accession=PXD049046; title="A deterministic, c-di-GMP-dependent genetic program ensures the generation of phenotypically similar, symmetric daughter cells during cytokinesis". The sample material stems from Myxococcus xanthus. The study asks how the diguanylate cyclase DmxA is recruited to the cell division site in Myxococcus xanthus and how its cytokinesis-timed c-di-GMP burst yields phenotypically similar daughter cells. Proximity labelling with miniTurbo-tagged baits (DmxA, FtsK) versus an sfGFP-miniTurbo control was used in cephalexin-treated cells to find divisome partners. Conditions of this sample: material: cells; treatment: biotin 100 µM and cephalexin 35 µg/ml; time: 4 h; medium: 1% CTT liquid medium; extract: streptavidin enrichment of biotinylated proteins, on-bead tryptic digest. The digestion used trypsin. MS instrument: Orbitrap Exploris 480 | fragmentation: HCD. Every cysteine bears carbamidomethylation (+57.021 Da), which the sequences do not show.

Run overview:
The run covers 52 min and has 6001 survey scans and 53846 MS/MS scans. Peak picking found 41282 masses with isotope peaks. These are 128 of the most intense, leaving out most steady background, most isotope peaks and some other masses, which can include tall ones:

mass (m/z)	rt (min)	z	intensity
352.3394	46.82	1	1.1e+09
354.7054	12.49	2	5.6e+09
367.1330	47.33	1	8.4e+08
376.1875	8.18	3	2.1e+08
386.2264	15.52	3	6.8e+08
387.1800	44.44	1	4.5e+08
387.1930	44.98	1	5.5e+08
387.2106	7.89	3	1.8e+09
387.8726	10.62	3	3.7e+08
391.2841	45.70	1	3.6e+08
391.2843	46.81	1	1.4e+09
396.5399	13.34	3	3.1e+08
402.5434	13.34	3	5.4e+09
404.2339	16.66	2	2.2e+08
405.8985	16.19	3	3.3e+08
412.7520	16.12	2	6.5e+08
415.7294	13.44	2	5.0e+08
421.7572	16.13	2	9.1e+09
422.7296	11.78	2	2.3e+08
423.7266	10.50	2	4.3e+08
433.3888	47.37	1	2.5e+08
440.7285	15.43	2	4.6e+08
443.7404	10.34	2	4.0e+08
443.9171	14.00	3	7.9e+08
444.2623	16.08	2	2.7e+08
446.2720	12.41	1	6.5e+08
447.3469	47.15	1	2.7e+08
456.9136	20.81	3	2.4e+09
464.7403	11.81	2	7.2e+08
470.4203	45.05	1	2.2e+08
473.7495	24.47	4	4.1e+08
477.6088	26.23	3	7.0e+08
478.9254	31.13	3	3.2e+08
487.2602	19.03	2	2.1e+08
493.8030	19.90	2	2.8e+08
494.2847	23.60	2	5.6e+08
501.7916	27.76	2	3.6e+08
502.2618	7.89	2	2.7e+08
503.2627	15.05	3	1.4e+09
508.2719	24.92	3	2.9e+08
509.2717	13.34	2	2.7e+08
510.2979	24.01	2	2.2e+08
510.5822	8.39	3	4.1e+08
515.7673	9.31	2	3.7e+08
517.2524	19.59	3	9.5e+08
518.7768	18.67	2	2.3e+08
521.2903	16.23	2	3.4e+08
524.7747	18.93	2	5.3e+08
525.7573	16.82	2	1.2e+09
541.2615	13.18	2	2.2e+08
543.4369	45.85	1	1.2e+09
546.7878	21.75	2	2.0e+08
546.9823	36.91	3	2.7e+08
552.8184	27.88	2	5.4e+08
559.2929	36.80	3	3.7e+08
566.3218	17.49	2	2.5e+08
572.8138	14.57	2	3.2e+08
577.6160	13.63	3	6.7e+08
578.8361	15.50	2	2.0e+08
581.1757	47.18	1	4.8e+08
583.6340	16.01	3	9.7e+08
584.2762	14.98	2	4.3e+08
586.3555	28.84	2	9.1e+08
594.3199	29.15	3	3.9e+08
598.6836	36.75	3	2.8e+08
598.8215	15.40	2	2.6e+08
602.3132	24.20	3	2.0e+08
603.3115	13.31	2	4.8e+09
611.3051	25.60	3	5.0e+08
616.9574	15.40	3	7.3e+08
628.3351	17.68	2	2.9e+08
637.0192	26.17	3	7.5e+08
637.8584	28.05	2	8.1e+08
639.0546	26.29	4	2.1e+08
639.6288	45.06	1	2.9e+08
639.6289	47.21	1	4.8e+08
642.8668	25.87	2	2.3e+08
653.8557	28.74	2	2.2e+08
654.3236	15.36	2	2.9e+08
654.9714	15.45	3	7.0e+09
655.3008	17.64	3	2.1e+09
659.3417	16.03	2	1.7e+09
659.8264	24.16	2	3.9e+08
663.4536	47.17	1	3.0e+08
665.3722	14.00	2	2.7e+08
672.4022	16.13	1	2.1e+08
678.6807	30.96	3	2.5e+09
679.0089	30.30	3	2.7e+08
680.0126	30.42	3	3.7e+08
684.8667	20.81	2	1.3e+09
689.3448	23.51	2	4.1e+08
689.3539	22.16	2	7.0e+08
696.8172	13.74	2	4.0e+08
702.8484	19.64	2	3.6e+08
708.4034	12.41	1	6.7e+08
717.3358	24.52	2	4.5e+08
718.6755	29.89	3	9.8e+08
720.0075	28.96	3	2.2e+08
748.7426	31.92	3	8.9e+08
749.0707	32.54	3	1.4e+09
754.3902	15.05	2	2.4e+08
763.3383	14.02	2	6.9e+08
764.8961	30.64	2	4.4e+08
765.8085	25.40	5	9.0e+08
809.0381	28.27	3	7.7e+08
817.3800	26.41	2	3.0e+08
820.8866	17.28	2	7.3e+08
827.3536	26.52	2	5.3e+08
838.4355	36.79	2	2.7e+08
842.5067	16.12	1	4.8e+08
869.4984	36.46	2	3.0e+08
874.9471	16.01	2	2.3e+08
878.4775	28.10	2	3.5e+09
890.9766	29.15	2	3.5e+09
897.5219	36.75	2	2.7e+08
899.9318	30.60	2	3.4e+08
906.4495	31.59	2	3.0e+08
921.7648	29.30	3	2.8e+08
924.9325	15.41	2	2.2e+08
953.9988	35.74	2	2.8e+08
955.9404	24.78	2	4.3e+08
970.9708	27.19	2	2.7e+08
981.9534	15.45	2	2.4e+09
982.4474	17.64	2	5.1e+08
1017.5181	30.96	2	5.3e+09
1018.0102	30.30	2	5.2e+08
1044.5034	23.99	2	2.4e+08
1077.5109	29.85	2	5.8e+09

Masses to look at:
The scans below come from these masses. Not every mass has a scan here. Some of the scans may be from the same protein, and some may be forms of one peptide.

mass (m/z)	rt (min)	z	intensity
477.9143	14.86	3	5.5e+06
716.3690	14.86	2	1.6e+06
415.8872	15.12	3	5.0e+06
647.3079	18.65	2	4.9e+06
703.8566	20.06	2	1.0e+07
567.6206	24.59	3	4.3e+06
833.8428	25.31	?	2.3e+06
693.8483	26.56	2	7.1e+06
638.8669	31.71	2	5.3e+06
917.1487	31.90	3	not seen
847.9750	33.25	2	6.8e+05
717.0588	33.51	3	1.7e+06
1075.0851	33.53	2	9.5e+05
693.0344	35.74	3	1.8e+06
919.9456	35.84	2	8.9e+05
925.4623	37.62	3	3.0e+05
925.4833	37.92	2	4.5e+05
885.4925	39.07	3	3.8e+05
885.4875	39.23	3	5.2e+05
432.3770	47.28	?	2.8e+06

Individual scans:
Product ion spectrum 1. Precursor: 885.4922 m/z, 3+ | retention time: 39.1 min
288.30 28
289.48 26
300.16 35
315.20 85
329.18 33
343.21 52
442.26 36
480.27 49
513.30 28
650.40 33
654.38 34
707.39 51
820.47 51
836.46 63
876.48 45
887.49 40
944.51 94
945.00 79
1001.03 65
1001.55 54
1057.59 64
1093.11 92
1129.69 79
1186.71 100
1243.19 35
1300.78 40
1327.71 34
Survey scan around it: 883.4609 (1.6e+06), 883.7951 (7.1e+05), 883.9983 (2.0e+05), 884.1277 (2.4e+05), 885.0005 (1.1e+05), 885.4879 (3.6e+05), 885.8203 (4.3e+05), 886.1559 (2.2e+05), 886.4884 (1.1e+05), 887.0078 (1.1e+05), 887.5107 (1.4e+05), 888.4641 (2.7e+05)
Peptide matches:
- GLGELALLDTGDAELGPVLIQVHPAR (highly likely)
Fragment assignments:
ion	m/z
int. LGE	300.16
y3	343.21
y4	480.27
y12^2	650.40
b7	654.38
y6	707.39
y7	820.47
y16^2	836.46
y18^2	944.51
y19^2	1001.03
y20^2	1057.59
y21^2	1093.11
y10	1129.69
y11	1186.71

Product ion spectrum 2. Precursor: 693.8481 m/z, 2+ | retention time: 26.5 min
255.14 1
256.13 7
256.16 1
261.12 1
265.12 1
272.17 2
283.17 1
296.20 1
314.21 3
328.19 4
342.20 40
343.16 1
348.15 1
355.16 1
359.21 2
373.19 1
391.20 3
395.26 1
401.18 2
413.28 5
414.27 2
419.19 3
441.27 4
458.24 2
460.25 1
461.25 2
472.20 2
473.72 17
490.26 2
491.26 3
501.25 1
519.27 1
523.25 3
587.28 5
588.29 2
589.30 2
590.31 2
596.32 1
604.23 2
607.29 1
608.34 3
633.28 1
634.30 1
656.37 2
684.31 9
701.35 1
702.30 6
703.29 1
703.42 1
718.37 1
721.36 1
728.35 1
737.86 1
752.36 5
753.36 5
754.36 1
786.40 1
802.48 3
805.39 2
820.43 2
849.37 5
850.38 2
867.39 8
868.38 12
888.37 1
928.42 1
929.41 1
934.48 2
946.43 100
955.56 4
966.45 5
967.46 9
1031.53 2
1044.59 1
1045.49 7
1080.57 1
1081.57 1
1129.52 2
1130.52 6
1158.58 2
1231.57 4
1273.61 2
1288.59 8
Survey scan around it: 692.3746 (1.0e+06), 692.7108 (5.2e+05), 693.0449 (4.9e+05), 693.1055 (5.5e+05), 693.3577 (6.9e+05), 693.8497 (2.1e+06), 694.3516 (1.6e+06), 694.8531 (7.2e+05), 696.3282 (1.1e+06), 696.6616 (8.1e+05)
Peptide matches:
- IDIVPFDEDPAR (almost certain)
Fragment assignments:
ion	m/z
a3	314.21
int. DIV	328.19
b3	342.20
a4	413.28
b4	441.27
y4	458.24
y8^2	473.72
y9^2	523.25
y5	587.28
int. PFDED	604.23
y6	702.30
y7	849.37
y8-18	928.42
y8-17	929.41
y8	946.43
y9	1045.49
y10	1158.58
y11	1273.61

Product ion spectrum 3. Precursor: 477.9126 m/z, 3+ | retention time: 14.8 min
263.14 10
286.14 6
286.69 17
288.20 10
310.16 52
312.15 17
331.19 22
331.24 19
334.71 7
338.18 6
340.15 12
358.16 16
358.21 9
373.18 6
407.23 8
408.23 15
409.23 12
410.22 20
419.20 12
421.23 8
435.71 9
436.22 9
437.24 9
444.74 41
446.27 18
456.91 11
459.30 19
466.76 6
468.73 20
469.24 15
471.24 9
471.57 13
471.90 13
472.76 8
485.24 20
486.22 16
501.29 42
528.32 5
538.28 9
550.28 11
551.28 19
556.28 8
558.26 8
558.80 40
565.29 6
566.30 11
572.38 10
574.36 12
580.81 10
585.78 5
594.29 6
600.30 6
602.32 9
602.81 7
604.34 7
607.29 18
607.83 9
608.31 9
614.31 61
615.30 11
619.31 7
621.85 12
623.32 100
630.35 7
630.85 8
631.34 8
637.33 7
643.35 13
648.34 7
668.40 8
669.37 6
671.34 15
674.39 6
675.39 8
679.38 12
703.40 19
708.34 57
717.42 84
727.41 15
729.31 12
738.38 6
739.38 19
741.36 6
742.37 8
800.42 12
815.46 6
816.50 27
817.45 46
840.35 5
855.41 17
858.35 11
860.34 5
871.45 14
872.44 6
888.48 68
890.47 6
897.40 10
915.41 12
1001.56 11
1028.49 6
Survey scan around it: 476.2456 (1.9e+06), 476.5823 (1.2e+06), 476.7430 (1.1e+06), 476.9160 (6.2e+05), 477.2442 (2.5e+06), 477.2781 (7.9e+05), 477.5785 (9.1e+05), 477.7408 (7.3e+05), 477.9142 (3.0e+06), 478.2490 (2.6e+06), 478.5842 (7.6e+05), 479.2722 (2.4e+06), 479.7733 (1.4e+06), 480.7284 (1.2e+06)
Peptide matches:
- SVEDIANEKDLAK (highly likely)
Fragment assignments:
ion	m/z
int. EDI-18	340.15
int. EDI	358.16
y7^2	409.23
y8^2	444.74
y4	446.27
y9^2	501.29
y10-17^2	550.28
y10^2	558.80
y5	574.36
y11-18^2	614.31
b6	615.30
y11^2	623.32
y6	703.40
y7-17	800.42
y7	817.45
y8-17	871.45
y8	888.48
y9	1001.56

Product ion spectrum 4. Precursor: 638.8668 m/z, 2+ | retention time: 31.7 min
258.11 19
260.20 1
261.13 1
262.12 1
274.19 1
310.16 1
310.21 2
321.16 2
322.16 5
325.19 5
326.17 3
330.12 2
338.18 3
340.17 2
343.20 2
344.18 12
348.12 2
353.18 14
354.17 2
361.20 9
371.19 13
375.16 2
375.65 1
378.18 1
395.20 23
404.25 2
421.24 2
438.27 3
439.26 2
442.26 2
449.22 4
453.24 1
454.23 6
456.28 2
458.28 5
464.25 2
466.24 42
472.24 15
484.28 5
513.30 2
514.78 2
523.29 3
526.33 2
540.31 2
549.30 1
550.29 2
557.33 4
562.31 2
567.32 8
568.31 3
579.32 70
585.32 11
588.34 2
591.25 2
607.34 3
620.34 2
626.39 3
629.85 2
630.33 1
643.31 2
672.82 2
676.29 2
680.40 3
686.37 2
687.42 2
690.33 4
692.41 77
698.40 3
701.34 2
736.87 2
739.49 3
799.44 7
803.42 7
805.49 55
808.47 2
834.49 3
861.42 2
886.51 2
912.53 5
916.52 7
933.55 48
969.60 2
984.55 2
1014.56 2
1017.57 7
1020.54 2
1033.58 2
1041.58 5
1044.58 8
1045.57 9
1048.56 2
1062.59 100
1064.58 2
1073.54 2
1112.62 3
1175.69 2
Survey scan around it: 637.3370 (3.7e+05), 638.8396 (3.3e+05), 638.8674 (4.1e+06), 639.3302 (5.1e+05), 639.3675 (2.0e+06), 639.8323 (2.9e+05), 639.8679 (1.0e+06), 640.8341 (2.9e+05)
Peptide matches:
- TIEQLILAGYR (almost certain)
Fragment assignments:
ion	m/z
int. EQ	258.11
y2-17	321.16
b3-18	326.17
y2	338.18
b3	344.18
int. IEQ-18	353.18
int. IEQ	371.19
y3-17	378.18
y3	395.20
y4-17	449.22
b4-18	454.23
y4	466.24
b4	472.24
int. IEQL	484.28
y9-17^2	523.29
a5	557.33
b5-18	567.32
y5	579.32
b5	585.32
y10^2	588.34
b6-18	680.40
y6	692.41
b6	698.40
y7	805.49
y8-17	916.52
y8	933.55
y9-18	1044.58
y9-17	1045.57
y9	1062.59

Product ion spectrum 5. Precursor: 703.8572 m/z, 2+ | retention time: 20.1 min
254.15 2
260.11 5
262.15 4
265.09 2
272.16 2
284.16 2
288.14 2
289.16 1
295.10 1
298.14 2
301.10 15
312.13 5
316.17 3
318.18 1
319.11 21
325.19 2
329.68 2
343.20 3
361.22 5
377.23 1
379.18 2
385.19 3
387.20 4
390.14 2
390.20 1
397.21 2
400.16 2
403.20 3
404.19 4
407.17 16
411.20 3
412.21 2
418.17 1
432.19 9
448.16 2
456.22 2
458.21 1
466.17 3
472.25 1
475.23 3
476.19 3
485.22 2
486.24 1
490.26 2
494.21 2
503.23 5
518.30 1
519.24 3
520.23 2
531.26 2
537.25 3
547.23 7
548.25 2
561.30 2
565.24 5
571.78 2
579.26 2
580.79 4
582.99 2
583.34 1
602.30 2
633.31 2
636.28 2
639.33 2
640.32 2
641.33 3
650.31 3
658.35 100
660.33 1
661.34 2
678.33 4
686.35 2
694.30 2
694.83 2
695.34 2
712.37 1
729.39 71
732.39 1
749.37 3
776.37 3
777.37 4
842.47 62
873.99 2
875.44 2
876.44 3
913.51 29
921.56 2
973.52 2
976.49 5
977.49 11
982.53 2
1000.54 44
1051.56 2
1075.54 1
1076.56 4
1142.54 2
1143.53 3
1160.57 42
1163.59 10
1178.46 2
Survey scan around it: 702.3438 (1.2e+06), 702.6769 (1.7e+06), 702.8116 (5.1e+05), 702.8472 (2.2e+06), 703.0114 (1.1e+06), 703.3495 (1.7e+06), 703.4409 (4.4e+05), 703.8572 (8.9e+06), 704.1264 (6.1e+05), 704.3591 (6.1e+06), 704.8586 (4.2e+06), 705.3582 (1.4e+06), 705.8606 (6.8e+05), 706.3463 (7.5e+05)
Peptide matches:
- FVCSALAPAEVSR (almost certain)
Fragment assignments:
ion	m/z
int. SAL-18	254.15
int. VC	260.11
y2	262.15
int. SAL	272.16
int. PAE	298.14
int. CSA-18	301.10
int. CSA	319.11
y6^2	329.68
int. SALA	343.20
y3	361.22
a3	379.18
int. PAEV	397.21
b3	407.17
int. CSAL	432.19
y4-18	472.25
b4-18	476.19
y4	490.26
b4	494.21
a5	537.25
b5-18	547.23
y5	561.30
b5	565.24
y11-18^2	571.78
y11^2	580.79
y6-17	641.33
y6	658.35
b6	678.33
precursor-17^2	695.34
y7-17	712.37
y7	729.39
b7	749.37
y8	842.47
y9	913.51
y10-18	982.53
y10	1000.54
y11	1160.57
Likely interfering peptide: NQSVTVDIMQGGR [z=2] - y3 289.16, y6 661.34, y7 776.37, y8 875.44, y9 976.49

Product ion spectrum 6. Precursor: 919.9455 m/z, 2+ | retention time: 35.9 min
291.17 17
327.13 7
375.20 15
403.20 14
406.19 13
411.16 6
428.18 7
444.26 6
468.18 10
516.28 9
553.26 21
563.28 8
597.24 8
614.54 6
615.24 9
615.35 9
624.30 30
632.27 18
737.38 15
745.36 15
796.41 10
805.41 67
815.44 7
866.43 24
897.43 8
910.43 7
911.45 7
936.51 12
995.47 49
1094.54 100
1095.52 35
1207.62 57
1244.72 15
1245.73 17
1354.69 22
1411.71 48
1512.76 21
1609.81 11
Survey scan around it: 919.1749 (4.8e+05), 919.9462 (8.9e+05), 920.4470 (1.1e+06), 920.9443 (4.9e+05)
Peptide matches:
- DNPTGFIVEELAFDGSK (almost certain)
Fragment assignments:
ion	m/z
y3	291.17
b3	327.13
int. PTGF	403.20
y4	406.19
b4	428.18
b5-17	468.18
int. PTGFI	516.28
y5	553.26
b6-17	615.24
int. PTGFIV	615.35
y6	624.30
b6	632.27
y7	737.38
b7	745.36
y15-18^2	796.41
y15^2	805.41
y8	866.43
y9	995.47
y10	1094.54
y11	1207.62
y12	1354.69
y13	1411.71
y14	1512.76
y15	1609.81

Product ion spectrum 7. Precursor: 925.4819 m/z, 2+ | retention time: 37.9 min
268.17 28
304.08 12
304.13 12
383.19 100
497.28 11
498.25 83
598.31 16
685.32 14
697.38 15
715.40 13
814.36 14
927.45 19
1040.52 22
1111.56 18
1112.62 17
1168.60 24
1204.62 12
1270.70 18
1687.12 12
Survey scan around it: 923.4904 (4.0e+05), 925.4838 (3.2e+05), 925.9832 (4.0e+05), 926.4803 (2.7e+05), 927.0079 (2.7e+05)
Peptide matches:
- DIAEANAELLAQLPGIDP (highly likely)
Fragment assignments:
ion	m/z
int. LPG	268.17
y4-18	383.19
y5	498.25
b7	685.32
b8	814.36
b9	927.45
b10	1040.52
b11	1111.56

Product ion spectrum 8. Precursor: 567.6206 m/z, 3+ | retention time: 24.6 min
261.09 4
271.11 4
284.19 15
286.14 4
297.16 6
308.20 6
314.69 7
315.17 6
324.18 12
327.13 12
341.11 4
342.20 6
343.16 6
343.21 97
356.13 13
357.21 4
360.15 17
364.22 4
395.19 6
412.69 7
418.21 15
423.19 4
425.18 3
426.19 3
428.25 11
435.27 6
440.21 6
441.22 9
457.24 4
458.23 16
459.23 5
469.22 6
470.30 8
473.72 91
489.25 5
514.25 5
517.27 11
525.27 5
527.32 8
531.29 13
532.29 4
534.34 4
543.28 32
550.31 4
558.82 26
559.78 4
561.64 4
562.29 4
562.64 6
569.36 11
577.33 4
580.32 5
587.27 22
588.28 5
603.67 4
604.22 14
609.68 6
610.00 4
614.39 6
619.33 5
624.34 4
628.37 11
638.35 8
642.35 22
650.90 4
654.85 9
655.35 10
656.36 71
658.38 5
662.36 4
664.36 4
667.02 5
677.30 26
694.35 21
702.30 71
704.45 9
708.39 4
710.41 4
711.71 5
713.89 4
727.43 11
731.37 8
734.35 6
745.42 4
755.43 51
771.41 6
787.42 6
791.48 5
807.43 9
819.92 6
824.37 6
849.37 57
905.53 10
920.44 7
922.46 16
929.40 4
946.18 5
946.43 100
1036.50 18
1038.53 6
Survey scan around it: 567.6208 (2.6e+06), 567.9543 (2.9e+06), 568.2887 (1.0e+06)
Relative to scan 2, the neutral mass is about 314.16 Da heavier. The peaks in common include scan 2's y4, y6, y7, y8 and y8^2. Moved by the same mass: scan 2's b3 to 656.36 (b6 here), b4 to 755.43 (b7 here).
Peptide matches:
- GEKIDIVPFDEDPAR (almost certain)
Fragment assignments:
ion	m/z
b3-18	297.16
b3	315.17
int. IDI	342.20
y3	343.21
int. KID	357.21
int. PFD	360.15
y7^2	425.18
b4	428.25
y4	458.23
y8^2	473.72
y9-18^2	514.25
b5-18	525.27
b5	543.28
a6	628.37
b6-18	638.35
b6	656.36
y6	702.30
a7	727.43
b7	755.43
y7	849.37
y8-17	929.40
y8	946.43

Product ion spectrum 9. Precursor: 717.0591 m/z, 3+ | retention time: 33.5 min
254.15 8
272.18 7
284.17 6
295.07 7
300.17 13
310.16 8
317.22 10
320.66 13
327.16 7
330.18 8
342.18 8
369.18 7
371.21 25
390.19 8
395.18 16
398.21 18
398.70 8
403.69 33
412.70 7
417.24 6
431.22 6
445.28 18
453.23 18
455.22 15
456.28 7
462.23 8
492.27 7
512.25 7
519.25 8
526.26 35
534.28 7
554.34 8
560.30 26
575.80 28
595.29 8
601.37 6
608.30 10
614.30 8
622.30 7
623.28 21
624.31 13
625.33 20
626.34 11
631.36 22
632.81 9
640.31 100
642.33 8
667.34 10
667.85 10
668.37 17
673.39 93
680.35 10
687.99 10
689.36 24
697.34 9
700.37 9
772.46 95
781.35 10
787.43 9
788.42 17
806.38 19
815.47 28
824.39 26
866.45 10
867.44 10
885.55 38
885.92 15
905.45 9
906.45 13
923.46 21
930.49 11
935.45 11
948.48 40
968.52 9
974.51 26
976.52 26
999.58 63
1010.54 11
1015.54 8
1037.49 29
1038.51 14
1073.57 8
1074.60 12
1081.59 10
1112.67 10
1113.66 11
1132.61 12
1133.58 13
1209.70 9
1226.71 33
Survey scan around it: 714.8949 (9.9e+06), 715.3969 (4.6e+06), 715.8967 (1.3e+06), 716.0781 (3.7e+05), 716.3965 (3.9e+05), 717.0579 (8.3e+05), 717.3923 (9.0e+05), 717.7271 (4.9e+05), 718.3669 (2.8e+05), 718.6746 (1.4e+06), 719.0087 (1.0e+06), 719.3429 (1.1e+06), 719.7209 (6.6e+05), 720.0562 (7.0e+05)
Peptide matches:
- PTQQANPSVNLNLVLDQVAK (almost certain)
Fragment assignments:
ion	m/z
y3	317.22
b3	327.16
int. NLN	342.18
int. NPSV	398.21
y4	445.28
b4	455.22
b5	526.26
y5	560.30
b6-18	622.30
b6-17	623.28
int. PSVNLN	625.33
b6	640.31
y6	673.39
y7	772.46
b8-18	806.38
b8	824.39
y8	885.55
b9-18	905.45
b9-17	906.45
b9	923.46
y9	999.58
b10	1037.49
y10	1112.67
y11-17	1209.70
y11	1226.71

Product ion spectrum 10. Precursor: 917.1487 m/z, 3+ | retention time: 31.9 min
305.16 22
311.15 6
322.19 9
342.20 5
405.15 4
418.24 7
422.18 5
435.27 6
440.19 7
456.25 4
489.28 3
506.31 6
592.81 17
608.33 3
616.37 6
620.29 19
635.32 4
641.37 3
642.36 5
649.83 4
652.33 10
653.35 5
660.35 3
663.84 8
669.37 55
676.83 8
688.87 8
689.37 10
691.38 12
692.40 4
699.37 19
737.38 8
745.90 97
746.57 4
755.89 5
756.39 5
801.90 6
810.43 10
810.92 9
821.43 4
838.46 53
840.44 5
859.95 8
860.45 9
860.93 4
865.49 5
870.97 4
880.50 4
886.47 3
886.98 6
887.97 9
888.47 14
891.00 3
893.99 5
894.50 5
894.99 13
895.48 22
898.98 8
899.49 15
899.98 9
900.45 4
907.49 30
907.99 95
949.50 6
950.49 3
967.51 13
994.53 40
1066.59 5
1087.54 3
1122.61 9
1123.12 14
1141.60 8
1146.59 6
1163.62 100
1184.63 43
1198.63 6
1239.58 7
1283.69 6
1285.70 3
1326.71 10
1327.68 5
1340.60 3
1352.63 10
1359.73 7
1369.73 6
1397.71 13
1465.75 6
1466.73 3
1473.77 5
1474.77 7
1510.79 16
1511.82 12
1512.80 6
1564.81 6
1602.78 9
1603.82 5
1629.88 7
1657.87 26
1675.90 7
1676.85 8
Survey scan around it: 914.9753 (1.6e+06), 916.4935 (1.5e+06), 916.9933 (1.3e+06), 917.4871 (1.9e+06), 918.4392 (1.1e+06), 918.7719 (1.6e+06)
Peptide matches: no confident match

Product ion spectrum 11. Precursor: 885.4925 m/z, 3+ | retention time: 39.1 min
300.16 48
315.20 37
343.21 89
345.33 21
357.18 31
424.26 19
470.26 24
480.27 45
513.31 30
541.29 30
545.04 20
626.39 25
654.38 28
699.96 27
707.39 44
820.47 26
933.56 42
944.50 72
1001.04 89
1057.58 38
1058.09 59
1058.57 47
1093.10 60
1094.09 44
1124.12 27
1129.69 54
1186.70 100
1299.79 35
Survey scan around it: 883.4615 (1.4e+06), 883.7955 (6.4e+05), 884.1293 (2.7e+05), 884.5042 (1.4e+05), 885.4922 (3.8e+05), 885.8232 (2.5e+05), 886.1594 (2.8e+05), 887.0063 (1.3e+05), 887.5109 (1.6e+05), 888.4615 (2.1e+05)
The same precursor as scan 1 and at about the same time. Recurring here: that scan's y6, y7, y10, y11, y18^2, y19^2, y20^2 and y21^2.
Peptide matches:
- GLGELALLDTGDAELGPVLIQVHPAR (almost certain)
Fragment assignments:
ion	m/z
int. LGE	300.16
y3	343.21
b4	357.18
b5	470.26
y4	480.27
b6	541.29
b7	654.38
y6	707.39
y7	820.47
y8	933.56
y18^2	944.50
y19^2	1001.04
y20^2	1057.58
y20^2 M+1	1058.09
y21^2	1093.10
y10	1129.69
y11	1186.70
y12	1299.79

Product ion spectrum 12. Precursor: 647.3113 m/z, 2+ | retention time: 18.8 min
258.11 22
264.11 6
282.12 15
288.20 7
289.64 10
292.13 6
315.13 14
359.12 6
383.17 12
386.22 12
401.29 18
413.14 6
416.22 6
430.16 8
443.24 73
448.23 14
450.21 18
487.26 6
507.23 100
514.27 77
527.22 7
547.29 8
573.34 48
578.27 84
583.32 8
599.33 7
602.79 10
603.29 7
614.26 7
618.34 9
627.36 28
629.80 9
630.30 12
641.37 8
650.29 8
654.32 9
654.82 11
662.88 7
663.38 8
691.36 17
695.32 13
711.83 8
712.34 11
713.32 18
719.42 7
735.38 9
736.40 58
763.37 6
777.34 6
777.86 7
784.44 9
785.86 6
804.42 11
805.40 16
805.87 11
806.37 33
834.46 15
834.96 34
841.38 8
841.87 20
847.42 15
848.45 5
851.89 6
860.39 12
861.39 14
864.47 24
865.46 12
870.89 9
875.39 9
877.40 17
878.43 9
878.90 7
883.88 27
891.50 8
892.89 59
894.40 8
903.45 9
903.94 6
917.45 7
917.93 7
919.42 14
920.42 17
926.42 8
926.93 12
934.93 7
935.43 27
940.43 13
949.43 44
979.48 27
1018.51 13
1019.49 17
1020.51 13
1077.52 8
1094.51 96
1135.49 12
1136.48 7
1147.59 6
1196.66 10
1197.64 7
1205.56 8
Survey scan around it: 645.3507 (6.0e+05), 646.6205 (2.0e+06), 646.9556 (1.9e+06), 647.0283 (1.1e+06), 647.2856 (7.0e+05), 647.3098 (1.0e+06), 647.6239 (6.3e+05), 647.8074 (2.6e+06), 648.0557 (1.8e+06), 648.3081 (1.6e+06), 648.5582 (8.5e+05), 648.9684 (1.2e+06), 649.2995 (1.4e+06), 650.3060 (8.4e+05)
Peptide matches:
- AQDDQYGDILR (highly likely)
Fragment assignments:
ion	m/z
y2	288.20
b3	315.13
int. QDD	359.12
y3	401.29
b4-17	413.14
b4	430.16
y5	573.34
y10-18^2	602.79
y10-17^2	603.29
y6	736.40
y7-17	847.42
y7	864.47
y8	979.48
y9	1094.51
y10-17	1205.56

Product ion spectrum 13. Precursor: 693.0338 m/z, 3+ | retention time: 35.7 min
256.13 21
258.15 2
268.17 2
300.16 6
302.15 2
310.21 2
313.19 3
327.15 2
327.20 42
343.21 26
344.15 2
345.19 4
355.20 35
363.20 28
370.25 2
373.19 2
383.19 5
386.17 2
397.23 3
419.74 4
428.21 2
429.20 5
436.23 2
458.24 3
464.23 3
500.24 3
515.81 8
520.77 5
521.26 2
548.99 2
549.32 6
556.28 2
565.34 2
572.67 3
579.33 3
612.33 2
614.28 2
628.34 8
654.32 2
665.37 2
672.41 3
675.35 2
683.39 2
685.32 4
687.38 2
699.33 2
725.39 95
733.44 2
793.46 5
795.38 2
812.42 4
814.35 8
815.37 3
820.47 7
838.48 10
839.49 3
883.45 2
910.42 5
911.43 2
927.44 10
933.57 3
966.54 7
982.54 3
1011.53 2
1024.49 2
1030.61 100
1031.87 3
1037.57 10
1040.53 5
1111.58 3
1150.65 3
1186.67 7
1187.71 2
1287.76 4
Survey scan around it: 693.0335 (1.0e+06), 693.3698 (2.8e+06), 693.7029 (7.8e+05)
Relative to scan 7, this peptide measures about 227.13 Da heavier. Recurring here: scan 7's b7, b8, b9, b10 and b11. Moved by the same mass: scan 7's y5 to 725.39 (y7 here).
Peptide matches:
- DIAEANAELLAQLPGIDPAR (almost certain)
Fragment assignments:
ion	m/z
int. LPG	268.17
b3	300.16
int. LAQ	313.19
y3	343.21
y7^2	363.20
int. PGID	383.19
int. AEAN	386.17
y8^2	419.74
int. NAEL	428.21
b4	429.20
y4	458.24
b5	500.24
b6	614.28
y6	628.34
b7	685.32
y7	725.39
b8	814.35
y8-18	820.47
y8	838.48
b9-17	910.42
b9	927.44
y9	966.54
y10	1037.57
b10	1040.53
b11	1111.58
y11	1150.65

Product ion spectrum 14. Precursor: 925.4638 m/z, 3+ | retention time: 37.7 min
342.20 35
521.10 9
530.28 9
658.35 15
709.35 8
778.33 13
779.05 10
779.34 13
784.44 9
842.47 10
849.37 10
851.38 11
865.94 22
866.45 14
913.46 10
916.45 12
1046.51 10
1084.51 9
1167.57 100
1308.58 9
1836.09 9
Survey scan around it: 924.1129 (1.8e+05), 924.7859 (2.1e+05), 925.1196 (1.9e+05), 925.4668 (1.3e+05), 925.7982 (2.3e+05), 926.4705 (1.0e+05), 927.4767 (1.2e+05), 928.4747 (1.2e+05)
Peptide matches:
- IDIVPFDEDPARFVCSALAPAEVSR (about even)
Fragment assignments:
ion	m/z
b3	342.20
y6	658.35
y8	842.47
y21^2	1167.57

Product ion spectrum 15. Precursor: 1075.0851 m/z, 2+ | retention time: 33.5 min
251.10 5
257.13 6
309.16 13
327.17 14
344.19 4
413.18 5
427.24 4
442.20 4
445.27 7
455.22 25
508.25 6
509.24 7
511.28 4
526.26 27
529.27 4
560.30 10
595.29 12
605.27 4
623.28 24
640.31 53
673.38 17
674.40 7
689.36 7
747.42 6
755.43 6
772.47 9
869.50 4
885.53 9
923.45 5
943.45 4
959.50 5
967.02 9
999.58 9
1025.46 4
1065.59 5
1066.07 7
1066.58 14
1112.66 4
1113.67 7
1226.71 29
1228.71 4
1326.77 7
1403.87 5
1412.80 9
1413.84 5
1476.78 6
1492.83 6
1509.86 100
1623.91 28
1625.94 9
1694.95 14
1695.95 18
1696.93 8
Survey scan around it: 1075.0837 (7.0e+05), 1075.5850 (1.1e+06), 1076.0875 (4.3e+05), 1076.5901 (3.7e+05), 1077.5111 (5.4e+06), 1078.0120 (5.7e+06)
Same neutral mass as scan 9, in a different charge state and at about the same time. Recurring here: that scan's y4, y5, y6, y7, y8, y9, y10 and y11.
Peptide matches:
- PTQQANPSVNLNLVLDQVAK (almost certain)
Fragment assignments:
ion	m/z
int. QQ	257.13
b3-18	309.16
b3	327.17
y4	445.27
b4	455.22
b5-18	508.25
b5-17	509.24
b5	526.26
y5	560.30
b6-17	623.28
b6	640.31
y6	673.38
y14^2	755.43
y7	772.47
y8	885.53
b9	923.45
y18-18^2	967.02
y9	999.58
precursor-18^2	1066.07
precursor-17^2	1066.58
y10	1112.66
y11	1226.71
y13	1412.80
b14	1476.78
y14-17	1492.83
y14	1509.86
y15	1623.91
y16	1694.95
y16 M+1	1695.95

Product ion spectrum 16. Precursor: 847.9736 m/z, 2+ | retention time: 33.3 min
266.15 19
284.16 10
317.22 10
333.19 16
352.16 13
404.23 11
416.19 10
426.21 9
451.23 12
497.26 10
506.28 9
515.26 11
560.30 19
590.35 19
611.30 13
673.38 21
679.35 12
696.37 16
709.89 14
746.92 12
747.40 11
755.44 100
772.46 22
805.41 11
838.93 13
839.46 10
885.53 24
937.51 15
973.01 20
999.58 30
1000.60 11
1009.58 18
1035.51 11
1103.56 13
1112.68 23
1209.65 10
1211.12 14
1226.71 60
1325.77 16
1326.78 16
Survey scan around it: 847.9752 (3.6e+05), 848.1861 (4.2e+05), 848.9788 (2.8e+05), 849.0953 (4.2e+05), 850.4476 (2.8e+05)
Relative to scan 9, the neutral mass is about 454.22 Da lighter. Shared peaks include scan 9's y3, y5, y6, y7, y8, y9, y10 and y11.
Peptide matches:
- ANPSVNLNLVLDQVAK (almost certain)
Fragment assignments:
ion	m/z
int. PSV-18	266.15
int. PSV	284.16
y3	317.22
b4-18	352.16
b5-18	451.23
y5	560.30
y6	673.38
b7-17	679.35
b7	696.37
y14-17^2	746.92
y14^2	755.44
y7	772.46
precursor-17^2	839.46
y8	885.53
y9	999.58
y10	1112.68
y11	1226.71
y12	1325.77
y12 M+1	1326.78

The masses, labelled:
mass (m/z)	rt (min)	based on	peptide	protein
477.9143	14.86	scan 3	SVEDIANEKDLAK	nusA
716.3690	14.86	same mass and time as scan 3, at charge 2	SVEDIANEKDLAK	nusA
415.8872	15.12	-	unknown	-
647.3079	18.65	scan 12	AQDDQYGDILR	nusA
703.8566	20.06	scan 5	FVCSALAPAEVSR	nusA
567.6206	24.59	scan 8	GEKIDIVPFDEDPAR	nusA
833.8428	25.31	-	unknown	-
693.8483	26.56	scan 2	IDIVPFDEDPAR	nusA
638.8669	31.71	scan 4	TIEQLILAGYR	nusA
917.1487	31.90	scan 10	unknown	-
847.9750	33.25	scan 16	ANPSVNLNLVLDQVAK	nusA
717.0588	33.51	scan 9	PTQQANPSVNLNLVLDQVAK	nusA
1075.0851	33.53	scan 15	PTQQANPSVNLNLVLDQVAK	nusA
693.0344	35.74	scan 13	DIAEANAELLAQLPGIDPAR	nusA
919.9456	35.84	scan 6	DNPTGFIVEELAFDGSK	Desaturase (Q1D8W0)
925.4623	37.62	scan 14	IDIVPFDEDPARFVCSALAPAEVSR (uncertain)	nusA, if the peptide is right
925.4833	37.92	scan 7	DIAEANAELLAQLPGIDP	nusA
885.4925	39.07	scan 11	GLGELALLDTGDAELGPVLIQVHPAR	Desaturase (Q1D8W0)
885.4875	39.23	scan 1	GLGELALLDTGDAELGPVLIQVHPAR	Desaturase (Q1D8W0)
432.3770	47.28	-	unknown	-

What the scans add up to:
- Scans 1, 6 and 11: 2 peptides of Desaturase (MXAN_2696, Q1D8W0). These scans cover residues 273-289 and 357-382 of its 526 residues.
- Scans 2, 3, 4, 5, 7, 8, 9, 12, 13, 15 and 16: 10 peptides of Transcription termination/antitermination protein NusA (nusA, Q1DAM8). These scans cover residues 2-21, 119-129, 302-329, 413-432 and 489-512 of its 566 residues. Scan 14 may belong here too.